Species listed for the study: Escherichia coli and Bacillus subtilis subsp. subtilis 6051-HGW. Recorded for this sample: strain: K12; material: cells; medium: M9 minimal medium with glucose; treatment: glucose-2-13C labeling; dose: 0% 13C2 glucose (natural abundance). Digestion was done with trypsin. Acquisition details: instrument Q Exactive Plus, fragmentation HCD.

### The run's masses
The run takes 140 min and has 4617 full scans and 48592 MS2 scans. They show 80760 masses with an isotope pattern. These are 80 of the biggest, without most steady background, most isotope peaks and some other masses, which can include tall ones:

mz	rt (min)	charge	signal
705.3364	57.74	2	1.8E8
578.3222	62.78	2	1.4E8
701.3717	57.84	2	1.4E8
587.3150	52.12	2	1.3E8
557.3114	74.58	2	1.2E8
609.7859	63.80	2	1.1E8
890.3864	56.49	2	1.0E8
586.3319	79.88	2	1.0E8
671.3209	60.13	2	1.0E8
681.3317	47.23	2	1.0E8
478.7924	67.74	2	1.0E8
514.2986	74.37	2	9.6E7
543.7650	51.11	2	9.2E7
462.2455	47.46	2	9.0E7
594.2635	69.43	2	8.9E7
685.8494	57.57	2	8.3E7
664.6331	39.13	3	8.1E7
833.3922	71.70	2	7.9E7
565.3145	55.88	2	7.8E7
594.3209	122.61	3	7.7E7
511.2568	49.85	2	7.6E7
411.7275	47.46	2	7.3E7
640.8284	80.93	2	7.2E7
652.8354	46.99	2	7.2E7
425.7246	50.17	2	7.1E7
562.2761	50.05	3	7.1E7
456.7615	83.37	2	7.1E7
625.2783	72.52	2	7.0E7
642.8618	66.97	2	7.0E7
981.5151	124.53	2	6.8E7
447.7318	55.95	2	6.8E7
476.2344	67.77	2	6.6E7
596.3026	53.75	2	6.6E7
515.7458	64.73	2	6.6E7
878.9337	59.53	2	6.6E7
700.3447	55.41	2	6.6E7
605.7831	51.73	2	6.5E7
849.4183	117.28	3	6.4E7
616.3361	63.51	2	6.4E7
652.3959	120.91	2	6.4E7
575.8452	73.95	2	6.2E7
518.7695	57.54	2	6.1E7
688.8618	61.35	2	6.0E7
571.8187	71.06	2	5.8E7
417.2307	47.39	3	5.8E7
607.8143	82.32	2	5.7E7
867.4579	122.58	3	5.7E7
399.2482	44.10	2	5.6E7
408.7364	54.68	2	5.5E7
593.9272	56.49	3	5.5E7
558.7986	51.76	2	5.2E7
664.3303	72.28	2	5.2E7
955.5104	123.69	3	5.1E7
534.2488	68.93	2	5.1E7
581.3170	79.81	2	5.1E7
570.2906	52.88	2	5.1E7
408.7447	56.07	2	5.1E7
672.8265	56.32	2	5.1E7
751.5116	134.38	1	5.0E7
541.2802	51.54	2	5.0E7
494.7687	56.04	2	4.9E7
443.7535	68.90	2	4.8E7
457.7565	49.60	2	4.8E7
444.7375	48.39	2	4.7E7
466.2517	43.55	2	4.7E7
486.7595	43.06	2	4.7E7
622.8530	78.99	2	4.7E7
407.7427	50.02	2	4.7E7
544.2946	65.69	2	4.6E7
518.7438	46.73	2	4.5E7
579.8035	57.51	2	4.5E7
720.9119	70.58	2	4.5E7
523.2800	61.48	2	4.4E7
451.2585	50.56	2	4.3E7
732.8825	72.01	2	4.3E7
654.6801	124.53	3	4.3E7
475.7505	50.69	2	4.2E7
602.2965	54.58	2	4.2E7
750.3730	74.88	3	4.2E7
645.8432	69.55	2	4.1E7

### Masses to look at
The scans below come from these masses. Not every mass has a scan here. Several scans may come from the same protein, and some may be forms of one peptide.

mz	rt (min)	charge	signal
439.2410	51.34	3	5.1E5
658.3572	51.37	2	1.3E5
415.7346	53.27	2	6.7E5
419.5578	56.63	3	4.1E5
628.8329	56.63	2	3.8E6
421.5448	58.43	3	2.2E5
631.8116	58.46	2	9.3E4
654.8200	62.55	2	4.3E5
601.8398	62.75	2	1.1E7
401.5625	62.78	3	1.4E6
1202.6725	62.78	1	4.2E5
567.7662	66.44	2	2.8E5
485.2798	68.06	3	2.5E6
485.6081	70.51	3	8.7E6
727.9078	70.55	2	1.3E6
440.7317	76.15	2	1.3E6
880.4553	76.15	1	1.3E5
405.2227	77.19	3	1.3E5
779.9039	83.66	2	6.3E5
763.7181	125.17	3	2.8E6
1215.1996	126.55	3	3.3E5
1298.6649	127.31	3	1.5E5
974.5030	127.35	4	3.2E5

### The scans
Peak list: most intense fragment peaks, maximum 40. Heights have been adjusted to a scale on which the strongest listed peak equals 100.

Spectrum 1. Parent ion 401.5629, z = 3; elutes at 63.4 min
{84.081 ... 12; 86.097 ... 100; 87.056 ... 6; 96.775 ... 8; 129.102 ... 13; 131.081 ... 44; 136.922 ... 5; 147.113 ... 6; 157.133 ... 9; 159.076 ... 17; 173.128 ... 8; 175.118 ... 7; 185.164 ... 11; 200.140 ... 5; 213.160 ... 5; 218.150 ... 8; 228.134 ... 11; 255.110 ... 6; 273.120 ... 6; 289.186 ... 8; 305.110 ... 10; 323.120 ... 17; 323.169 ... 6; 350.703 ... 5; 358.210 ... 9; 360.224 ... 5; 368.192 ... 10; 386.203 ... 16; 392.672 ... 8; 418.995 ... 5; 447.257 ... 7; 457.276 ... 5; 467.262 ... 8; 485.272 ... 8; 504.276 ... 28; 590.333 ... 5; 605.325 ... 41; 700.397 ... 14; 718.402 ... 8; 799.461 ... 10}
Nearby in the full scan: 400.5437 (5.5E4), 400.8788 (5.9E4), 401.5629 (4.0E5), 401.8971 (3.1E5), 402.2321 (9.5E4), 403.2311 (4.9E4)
Interpretation: SAGGIVLTGSAAAK
Match probability: 0.99
Protein: Co-chaperonin GroES (groES, P0A6G1)
Fragment ions: 84.081: Imm-K-NH3; 86.097: Imm-L/I; 129.102: y1-H2O; 131.081: a2; 147.113: y1; 159.076: b2; 185.164: internal IV-CO; 200.140: y2-H2O; 213.160: internal IV; 218.150: y2; 228.134: internal GGI; 255.110: b4-H2O; 273.120: b4; 289.186: y3; 350.703: y8-H2O^2+; 358.210: a5; 360.224: y4; 368.192: b5-H2O; 386.203: b5; 447.257: y5; 457.276: y10-NH3^2+; 467.262: b6-H2O; 485.272: b6; 504.276: y6; 605.325: y7; 700.397: y8-H2O; 718.402: y8; 799.461: y9-H2O

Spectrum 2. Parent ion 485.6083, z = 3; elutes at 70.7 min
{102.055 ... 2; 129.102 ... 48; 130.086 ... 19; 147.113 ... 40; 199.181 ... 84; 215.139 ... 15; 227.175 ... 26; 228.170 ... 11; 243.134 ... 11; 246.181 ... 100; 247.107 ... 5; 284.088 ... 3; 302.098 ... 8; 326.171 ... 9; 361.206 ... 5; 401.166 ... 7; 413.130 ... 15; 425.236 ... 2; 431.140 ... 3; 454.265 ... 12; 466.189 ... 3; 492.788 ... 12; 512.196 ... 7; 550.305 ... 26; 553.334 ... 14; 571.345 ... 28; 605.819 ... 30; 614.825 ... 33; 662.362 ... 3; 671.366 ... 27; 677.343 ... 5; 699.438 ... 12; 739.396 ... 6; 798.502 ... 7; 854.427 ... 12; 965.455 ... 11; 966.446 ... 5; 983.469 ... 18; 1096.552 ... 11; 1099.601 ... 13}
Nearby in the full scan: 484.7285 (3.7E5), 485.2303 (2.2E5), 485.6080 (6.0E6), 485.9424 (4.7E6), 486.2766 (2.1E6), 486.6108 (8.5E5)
Interpretation: ILEN(deam)GEVKPLDVK
Match probability: 0.99
Protein: Co-chaperonin GroES (groES, P0A6G1)
Fragment ions: 102.055: Imm-E; 129.102: y1-H2O; 130.086: y1-NH3; 147.113: y1; 199.181: a2; 215.139: internal LE-CO; 227.175: b2; 228.170: y2-H2O; 243.134: internal LE; 246.181: y2; 284.088: internal EN(deam)G-H2O; 302.098: internal EN(deam)G; 326.171: internal PLD; 361.206: y3; 401.166: internal N(deam)GEV; 425.236: internal PLDV; 431.140: internal EN(deam)GE; 454.265: internal EVKP; 492.788: y9^2+; 550.305: y10^2+; 553.334: y5-H2O; 571.345: y5; 605.819: y11-H2O^2+; 614.825: y11^2+; 662.362: y12-H2O^2+; 671.366: y12^2+; 699.438: y6; 798.502: y7; 1099.601: y10

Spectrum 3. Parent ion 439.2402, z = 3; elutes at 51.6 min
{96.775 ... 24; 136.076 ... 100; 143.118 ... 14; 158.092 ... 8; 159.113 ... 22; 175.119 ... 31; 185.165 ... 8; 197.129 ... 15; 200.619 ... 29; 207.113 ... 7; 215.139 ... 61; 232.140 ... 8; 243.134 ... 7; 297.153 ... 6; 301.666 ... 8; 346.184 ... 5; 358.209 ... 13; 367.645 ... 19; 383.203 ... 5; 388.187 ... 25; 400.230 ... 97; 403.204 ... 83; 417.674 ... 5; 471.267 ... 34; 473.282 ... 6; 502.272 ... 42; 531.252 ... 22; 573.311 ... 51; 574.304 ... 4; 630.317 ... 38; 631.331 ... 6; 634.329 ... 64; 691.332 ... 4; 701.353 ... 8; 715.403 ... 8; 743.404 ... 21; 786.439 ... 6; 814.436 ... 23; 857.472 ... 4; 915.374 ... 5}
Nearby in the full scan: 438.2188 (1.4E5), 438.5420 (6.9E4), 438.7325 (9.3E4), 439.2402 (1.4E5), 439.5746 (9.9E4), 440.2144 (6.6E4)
Interpretation: STRGEVLAVGNGR
Match probability: 0.99
Protein: Co-chaperonin GroES (groES, P0A6G1)
Fragment ions: 158.092: y1-NH3; 175.119: y1; 232.140: y2; 346.184: y3; 403.204: y4; 502.272: y5; 531.252: b5; 573.311: y6; 630.317: b6; 743.404: b7; 814.436: b8

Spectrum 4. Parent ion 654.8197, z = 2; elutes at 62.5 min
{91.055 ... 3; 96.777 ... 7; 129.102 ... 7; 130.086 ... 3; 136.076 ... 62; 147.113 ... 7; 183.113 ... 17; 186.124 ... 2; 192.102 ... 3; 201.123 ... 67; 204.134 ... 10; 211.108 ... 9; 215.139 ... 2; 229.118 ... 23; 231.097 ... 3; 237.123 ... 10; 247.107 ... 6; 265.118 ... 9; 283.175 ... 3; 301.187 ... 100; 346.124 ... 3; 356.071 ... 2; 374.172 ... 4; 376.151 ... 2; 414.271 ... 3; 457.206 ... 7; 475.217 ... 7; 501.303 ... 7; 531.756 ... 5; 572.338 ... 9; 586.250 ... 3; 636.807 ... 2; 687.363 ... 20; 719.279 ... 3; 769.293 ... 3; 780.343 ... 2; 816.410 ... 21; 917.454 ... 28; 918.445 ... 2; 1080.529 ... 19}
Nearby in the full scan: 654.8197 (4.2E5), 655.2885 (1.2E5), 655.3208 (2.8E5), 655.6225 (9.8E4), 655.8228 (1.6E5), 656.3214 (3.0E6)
Interpretation: EVYTEDASLPGK
Match probability: 0.99
Protein: Protein TraP (traP, P41068)
Fragment ions: 129.102: y1-H2O; 130.086: y1-NH3; 136.076: Imm-Y; 147.113: y1; 186.124: y2-H2O; 201.123: a2; 204.134: y2; 211.108: b2-H2O; 229.118: b2; 231.097: internal TE; 237.123: internal YT-CO; 247.107: internal YT-H2O; 265.118: internal YT; 283.175: y3-H2O; 301.187: y3; 346.124: internal TED; 374.172: b3-H2O; 414.271: y4; 475.217: b4-H2O; 501.303: y5; 531.756: y10-H2O^2+; 572.338: y6; 687.363: y7; 816.410: y8; 917.454: y9; 1080.529: y10

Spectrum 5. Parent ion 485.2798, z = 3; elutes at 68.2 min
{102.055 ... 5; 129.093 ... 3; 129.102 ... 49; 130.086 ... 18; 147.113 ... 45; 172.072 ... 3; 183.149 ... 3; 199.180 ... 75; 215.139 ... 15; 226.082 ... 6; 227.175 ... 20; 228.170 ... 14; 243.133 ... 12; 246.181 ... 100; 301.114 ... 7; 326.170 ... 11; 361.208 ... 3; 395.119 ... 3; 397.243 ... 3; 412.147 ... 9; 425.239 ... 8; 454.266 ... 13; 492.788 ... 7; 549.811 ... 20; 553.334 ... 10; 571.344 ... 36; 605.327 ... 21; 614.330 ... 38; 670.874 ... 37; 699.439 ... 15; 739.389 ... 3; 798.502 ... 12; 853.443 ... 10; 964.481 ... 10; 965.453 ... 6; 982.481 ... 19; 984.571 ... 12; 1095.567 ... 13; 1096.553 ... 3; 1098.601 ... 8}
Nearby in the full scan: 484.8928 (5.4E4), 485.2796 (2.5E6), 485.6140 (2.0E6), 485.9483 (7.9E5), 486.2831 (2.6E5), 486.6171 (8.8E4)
Relative to scan 2, this peptide measures about 0.99 Da lighter. Shared peaks include that scan's b2, y1, y2, y3, y5, y6, y7 and y9^2+. Moved by the same mass, divided by the ion's charge: scan 2's y10^2+ to 549.811, y11^2+ to 614.330, y12^2+ to 670.874.
Interpretation: ILENGEVKPLDVK
Match probability: 0.99
Protein: Co-chaperonin GroES (groES, P0A6G1)
Fragment ions: 102.055: Imm-E; 129.102: y1-H2O; 130.086: y1-NH3; 147.113: y1; 172.072: internal NG; 199.180: a2; 215.139: internal LE-CO; 227.175: b2; 228.170: y2-H2O; 243.133: internal LE; 246.181: y2; 301.114: internal ENG; 326.170: internal PLD; 361.208: y3; 425.239: internal PLDV; 454.266: internal EVKP; 492.788: y9^2+; 549.811: y10^2+; 553.334: y5-H2O; 571.344: y5; 605.327: y11-H2O^2+; 614.330: y11^2+; 670.874: y12^2+; 699.439: y6; 798.502: y7; 984.571: y9

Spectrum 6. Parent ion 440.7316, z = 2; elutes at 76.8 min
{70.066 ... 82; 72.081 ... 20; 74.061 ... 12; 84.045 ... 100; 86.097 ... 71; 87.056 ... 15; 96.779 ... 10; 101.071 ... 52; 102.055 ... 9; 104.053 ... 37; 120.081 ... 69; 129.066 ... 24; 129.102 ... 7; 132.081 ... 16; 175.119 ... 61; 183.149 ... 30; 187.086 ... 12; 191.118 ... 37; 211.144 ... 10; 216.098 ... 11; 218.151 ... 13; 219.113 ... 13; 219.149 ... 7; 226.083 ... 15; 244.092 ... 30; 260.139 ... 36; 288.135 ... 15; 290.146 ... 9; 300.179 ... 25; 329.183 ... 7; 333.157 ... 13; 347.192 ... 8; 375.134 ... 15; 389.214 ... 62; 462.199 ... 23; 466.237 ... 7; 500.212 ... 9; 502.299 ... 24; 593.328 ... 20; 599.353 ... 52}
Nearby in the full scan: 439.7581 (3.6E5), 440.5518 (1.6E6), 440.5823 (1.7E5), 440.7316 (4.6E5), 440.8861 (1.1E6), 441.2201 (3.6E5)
Interpretation: TWFVEAK
Match probability: 0.95
Protein: Nucleotide-binding protein YajQ (yajQ, P0A8E9)
Fragment ions: 72.081: Imm-V; 74.061: a1; 84.045: Imm-E-H2O; 102.055: Imm-E; 120.081: Imm-F; 129.102: y1-H2O; 218.151: y2; 260.139: a2; 288.135: b2; 329.183: y3-H2O; 347.192: y3; 593.328: y5
Likely co-fragmented peptide: AFNEMQPIVDR (3+, m/z 440.55): 175.119: y1; 219.113: b2; 290.146: y2; 333.157: b3; 389.214: y3; 462.199: b4; 502.299: y4; 599.353: y5

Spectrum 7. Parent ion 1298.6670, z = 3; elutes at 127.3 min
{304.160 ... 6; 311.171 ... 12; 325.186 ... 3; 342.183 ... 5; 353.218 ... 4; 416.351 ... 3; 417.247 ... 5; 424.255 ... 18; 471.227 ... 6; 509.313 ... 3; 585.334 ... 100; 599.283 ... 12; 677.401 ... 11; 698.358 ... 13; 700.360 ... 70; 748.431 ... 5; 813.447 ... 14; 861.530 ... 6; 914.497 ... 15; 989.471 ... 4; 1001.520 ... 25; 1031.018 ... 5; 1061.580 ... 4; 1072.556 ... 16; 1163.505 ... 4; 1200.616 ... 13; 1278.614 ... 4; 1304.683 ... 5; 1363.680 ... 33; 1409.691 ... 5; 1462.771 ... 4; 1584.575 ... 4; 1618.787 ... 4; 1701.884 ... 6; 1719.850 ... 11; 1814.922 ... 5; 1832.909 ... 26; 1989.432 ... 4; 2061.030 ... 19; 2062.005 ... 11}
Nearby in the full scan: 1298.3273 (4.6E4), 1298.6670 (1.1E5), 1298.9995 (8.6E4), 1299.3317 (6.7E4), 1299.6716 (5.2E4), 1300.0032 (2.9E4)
Interpretation: ALPAAPGVAIAEGWQDATLPLMEQVYQASTLDPALER isolated at M+1
Match probability: 0.99
Protein: Phosphoenolpyruvate-dependent phosphotransferase system (ptsP, P37177)
Fragment ions: 304.160: y2; 325.186: internal APGV; 342.183: internal PLM; 353.218: b4; 417.247: y3; 424.255: b5; 471.227: internal PLME; 585.334: y5; 599.283: internal PLMEQ; 677.401: b8; 700.360: y6; 748.431: b9; 813.447: y7; 861.530: b10; 914.497: y8; 1001.520: y9; 1031.018: y18^2+; 1061.580: b12; 1072.556: y10; 1200.616: y11; 1304.683: b14; 1363.680: y12; 1462.771: y13; 1701.884: b18-H2O; 1719.850: b18; 1814.922: b19-H2O; 1832.909: y16-H2O; 2061.030: y18

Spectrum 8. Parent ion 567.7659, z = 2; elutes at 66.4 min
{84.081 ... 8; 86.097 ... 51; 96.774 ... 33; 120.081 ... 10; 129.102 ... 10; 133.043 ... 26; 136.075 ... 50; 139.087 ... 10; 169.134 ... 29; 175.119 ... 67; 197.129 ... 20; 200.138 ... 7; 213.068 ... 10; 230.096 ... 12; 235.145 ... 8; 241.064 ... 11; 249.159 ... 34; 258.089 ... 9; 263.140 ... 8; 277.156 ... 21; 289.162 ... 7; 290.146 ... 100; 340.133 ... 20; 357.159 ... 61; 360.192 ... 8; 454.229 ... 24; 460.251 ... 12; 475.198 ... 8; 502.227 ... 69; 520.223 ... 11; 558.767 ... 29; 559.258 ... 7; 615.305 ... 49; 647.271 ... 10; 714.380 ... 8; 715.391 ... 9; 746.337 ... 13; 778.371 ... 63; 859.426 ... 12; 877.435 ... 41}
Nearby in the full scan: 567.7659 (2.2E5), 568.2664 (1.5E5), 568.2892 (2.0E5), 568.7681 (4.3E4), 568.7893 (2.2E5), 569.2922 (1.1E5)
Interpretation: C(cam)PVYLPDDR
Match probability: 0.99
Protein: Protein TraP (traP, P41068)
Fragment ions: 86.097: Imm-L/I; 133.043: a1; 136.075: Imm-Y; 169.134: internal PV-CO; 175.119: y1; 197.129: internal PV; 230.096: a2; 235.145: internal VY-CO; 249.159: internal YL-CO; 258.089: b2; 263.140: internal VY; 277.156: internal YL; 290.146: y2; 357.159: b3; 360.192: internal PVY; 502.227: y4; 520.223: b4; 559.258: parent-NH3^2+; 615.305: y5; 778.371: y6; 859.426: y7-H2O; 877.435: y7

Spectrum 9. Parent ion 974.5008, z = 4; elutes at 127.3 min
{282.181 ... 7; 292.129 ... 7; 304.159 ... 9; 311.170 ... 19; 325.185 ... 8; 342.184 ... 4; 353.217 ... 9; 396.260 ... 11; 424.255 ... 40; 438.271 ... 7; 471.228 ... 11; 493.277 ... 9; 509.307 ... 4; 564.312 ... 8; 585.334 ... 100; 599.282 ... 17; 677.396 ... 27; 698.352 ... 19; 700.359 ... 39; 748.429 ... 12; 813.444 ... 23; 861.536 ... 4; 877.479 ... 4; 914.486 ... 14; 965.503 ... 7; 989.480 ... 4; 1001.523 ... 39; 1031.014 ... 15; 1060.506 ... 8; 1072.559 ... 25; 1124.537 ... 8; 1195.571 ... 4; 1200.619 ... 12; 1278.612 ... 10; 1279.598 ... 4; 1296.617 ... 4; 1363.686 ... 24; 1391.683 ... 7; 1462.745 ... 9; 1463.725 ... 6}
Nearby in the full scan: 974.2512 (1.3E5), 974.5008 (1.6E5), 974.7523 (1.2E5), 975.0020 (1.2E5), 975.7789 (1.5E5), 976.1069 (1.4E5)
Interpretation: ALPAAPGVAIAEGWQDATLPLMEQVYQASTLDPALER isolated at M+2
Match probability: 0.90
Protein: Phosphoenolpyruvate-dependent phosphotransferase system (ptsP, P37177)
Fragment ions: 282.181: b3; 292.129: internal YQ; 304.159: y2; 325.185: internal APGV; 342.184: internal PLM; 353.217: b4; 396.260: a5; 424.255: b5; 438.271: internal PGVAI; 471.228: internal PLME; 493.277: internal PAAPGV; 509.307: internal PGVAIA; 585.334: y5; 599.282: internal PLMEQ; 677.396: b8; 698.352: internal PLMEQV; 700.359: y6; 748.429: b9; 813.444: y7; 914.486: y8; 1001.523: y9; 1031.014: y18^2+; 1072.559: y10; 1200.619: y11; 1363.686: y12; 1462.745: y13

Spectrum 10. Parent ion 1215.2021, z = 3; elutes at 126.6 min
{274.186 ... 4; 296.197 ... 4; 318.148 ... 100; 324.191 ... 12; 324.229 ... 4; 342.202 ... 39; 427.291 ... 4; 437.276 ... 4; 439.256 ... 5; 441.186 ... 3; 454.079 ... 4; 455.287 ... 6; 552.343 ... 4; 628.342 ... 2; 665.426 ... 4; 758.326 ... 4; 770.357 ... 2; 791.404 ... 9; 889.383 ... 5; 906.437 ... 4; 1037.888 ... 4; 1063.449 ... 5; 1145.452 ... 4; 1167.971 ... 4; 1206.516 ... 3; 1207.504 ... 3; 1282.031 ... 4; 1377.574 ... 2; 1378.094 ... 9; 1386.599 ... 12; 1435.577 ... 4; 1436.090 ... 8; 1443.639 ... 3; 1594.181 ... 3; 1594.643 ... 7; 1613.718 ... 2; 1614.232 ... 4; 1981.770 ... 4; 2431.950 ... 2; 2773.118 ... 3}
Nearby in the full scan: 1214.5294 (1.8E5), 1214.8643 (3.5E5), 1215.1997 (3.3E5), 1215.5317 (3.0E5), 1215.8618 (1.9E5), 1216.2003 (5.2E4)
Interpretation: no peptide assigned

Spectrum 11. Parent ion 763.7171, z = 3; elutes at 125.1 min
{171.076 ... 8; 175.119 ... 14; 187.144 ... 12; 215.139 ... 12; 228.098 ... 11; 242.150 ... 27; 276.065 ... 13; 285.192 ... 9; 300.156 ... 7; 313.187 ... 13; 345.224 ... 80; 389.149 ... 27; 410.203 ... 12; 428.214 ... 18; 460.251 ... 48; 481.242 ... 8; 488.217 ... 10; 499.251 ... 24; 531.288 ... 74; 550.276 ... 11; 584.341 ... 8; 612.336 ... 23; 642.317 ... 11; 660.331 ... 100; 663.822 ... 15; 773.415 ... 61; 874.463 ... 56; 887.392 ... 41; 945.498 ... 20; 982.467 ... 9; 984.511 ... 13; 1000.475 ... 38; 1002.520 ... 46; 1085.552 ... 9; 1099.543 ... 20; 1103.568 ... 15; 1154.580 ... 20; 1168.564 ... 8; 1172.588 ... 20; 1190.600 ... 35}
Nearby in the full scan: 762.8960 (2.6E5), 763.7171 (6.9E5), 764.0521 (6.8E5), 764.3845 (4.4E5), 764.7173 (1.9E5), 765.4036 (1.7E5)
Interpretation: no peptide assigned

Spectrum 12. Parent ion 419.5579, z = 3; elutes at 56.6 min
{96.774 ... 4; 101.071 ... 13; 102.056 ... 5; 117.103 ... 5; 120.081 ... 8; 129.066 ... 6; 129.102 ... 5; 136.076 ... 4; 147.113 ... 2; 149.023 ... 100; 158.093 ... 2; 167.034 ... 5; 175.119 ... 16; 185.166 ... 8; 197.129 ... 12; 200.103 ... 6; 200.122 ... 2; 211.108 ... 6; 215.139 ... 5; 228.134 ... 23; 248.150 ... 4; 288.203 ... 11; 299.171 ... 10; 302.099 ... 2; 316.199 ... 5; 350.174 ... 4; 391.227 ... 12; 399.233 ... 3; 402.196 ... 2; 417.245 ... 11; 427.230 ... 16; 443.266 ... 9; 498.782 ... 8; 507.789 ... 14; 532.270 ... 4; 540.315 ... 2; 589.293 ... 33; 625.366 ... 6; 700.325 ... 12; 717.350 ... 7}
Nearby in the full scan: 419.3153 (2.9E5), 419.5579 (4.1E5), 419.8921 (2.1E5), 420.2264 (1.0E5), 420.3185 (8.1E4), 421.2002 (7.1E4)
Interpretation: VQAQIQGDEIR
Match probability: 0.99
Protein: Nucleotide-binding protein YajQ (yajQ, P0A8E9)
Fragment ions: 101.071: Imm-Q; 102.056: Imm-E; 158.093: y1-NH3; 175.119: y1; 200.122: y3-H2O^2+; 211.108: b2-NH3; 228.134: b2; 288.203: y2; 299.171: b3; 302.099: internal GDE; 350.174: y6-H2O^2+; 399.233: y3-H2O; 417.245: y3; 427.230: b4; 532.270: y4; 540.315: b5; 589.293: y5; 700.325: y6-NH3; 717.350: y6

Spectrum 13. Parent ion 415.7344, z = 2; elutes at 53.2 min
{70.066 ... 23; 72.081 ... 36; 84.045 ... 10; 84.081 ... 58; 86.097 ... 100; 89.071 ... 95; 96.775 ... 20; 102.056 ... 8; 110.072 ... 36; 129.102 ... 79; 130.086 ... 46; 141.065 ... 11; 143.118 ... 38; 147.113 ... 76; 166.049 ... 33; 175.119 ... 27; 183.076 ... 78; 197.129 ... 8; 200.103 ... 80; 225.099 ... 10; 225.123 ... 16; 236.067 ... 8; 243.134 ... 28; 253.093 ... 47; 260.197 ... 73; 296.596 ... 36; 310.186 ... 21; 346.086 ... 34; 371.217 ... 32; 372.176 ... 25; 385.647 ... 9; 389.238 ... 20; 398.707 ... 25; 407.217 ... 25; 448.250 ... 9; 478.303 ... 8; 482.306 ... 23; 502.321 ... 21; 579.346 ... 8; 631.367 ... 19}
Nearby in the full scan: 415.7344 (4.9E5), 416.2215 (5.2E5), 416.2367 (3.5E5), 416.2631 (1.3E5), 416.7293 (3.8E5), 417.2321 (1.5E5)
Interpretation: AQEIELK
Match probability: 0.99
Protein: Inorganic triphosphatase (ygiF, P30871)
Fragment ions: 84.045: Imm-E-H2O; 84.081: Imm-K-NH3; 86.097: Imm-L/I; 102.056: Imm-E; 129.102: y1-H2O; 130.086: y1-NH3; 147.113: y1; 183.076: b2-NH3; 200.103: b2; 225.123: internal EI-H2O; 243.134: internal EI; 260.197: y2; 372.176: internal EIE; 389.238: y3; 407.217: parent-NH3^2+; 502.321: y4; 631.367: y5

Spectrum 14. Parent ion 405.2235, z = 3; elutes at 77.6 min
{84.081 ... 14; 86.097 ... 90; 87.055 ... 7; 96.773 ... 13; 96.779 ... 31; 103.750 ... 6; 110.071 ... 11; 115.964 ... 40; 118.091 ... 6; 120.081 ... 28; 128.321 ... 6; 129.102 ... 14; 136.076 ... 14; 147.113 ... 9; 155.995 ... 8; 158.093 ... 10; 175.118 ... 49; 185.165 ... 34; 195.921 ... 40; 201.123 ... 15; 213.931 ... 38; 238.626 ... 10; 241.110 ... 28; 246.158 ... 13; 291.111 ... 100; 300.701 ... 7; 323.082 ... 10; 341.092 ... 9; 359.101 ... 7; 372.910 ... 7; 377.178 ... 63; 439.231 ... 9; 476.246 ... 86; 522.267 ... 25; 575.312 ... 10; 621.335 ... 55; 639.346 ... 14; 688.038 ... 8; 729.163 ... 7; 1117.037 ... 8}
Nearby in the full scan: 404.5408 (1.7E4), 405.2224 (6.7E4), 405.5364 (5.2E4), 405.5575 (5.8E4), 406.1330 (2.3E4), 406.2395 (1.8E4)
Interpretation: TSHITVVVSDR
Match probability: 0.99
Protein: Large ribosomal subunit protein uL22 (rplV, P61177)
Fragment ions: 86.097: Imm-L/I; 110.071: Imm-H; 158.093: y1-NH3; 175.118: y1; 201.123: internal TV; 238.626: y4^2+; 377.178: y3; 439.231: b4; 476.246: y4; 522.267: b5-H2O; 575.312: y5; 621.335: b6-H2O; 639.346: b6

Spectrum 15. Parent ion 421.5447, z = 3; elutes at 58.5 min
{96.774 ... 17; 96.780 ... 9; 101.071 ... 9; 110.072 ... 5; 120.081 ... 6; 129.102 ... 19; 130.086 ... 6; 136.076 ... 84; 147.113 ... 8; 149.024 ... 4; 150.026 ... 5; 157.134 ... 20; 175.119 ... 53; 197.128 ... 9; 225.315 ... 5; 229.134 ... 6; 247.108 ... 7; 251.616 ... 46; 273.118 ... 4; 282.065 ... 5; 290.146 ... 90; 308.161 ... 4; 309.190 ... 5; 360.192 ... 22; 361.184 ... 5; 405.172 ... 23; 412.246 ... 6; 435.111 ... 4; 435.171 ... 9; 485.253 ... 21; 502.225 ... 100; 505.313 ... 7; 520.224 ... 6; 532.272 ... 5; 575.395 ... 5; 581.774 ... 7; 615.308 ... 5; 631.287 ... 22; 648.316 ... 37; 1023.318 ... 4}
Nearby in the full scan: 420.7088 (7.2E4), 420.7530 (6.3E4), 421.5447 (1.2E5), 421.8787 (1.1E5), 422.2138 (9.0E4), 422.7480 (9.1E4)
Against scan 8, this peptide measures about 128.10 Da heavier. Shared peaks include that scan's y1, y2, y4 and y5. Shifted by that mass: scan 8's b3 to 485.253 (b4 here), b4 to 648.316 (b5 here).
Interpretation: KC(cam)PVYLPDDR
Match probability: 0.99
Protein: Protein TraP (traP, P41068)
Fragment ions: 136.076: Imm-Y; 175.119: y1; 197.128: internal PV; 251.616: y4^2+; 273.118: y2-NH3; 290.146: y2; 308.161: y5^2+; 360.192: internal PVY; 405.172: y3; 485.253: b4; 502.225: y4; 520.224: internal C(cam)PVY; 615.308: y5; 631.287: b5-NH3; 648.316: b5

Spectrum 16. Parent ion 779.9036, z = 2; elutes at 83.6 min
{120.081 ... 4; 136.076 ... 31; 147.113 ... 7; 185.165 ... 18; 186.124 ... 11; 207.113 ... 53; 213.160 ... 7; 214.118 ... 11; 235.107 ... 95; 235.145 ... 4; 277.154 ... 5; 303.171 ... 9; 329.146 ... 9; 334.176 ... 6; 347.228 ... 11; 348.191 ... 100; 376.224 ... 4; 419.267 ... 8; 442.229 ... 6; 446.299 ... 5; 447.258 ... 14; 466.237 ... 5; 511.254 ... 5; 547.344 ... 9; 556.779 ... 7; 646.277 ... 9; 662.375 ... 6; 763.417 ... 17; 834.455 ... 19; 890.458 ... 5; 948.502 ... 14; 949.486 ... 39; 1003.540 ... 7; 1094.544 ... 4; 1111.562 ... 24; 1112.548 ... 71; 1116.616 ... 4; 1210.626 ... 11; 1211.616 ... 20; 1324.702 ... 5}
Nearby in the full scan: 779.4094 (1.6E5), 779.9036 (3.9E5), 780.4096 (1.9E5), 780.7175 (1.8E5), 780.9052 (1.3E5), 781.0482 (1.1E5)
Interpretation: YALVVLHMDTPGDK
Match probability: 0.85
Lower-ranked matches: other (prob. 0.15)
Protein: Penicillin-binding protein 4B (pbpI, O32032, Bacillus subtilis)
Fragment ions: 136.076: Imm-Y; 147.113: y1; 185.165: internal LV-CO; 207.113: a2; 213.160: internal LV; 235.107: b2; 348.191: b3; 419.267: a4; 447.258: b4; 556.779: y10^2+; 1094.544: y10-H2O; 1112.548: y10; 1211.616: y11; 1324.702: y12

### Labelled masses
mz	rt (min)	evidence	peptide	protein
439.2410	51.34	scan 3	STRGEVLAVGNGR	groES
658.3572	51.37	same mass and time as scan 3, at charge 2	STRGEVLAVGNGR	groES
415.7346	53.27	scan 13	AQEIELK	ygiF
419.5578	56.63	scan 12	VQAQIQGDEIR	yajQ
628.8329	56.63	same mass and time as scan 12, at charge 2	VQAQIQGDEIR	yajQ
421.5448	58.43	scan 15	KC(cam)PVYLPDDR	traP
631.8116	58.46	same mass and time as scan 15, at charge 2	KC(cam)PVYLPDDR	traP
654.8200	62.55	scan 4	EVYTEDASLPGK	traP
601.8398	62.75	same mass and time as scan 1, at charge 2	SAGGIVLTGSAAAK	groES
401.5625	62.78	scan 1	SAGGIVLTGSAAAK	groES
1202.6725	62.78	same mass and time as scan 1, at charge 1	SAGGIVLTGSAAAK	groES
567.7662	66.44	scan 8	C(cam)PVYLPDDR	traP
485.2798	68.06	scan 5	ILENGEVKPLDVK	groES
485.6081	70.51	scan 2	ILEN(deam)GEVKPLDVK	groES
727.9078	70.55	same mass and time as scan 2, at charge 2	ILEN(deam)GEVKPLDVK	groES
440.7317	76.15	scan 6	TWFVEAK	yajQ
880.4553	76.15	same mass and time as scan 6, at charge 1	TWFVEAK	yajQ
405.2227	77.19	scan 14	TSHITVVVSDR	rplV
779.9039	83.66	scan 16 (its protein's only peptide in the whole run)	YALVVLHMDTPGDK	pbpI (rests on one peptide)
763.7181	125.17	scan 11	unknown	-
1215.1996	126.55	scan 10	unknown	-
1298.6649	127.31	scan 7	ALPAAPGVAIAEGWQDATLPLMEQVYQASTLDPALER isolated at M+1	ptsP
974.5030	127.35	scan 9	ALPAAPGVAIAEGWQDATLPLMEQVYQASTLDPALER isolated at M+2	ptsP

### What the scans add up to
- Scans 1, 2, 3 and 5: 3 peptides of Co-chaperonin GroES (groES, P0A6G1). These scans cover residues 21-60 of its 97 residues.
- Scans 4, 8 and 15: 3 peptides of Protein TraP (traP, P41068). These scans cover residues 161-172 and 175-184 of its 196 residues.
- Scans 6 and 12: 2 peptides of Nucleotide-binding protein YajQ (yajQ, P0A8E9). These scans cover residues 91-97 and 121-131 of its 163 residues.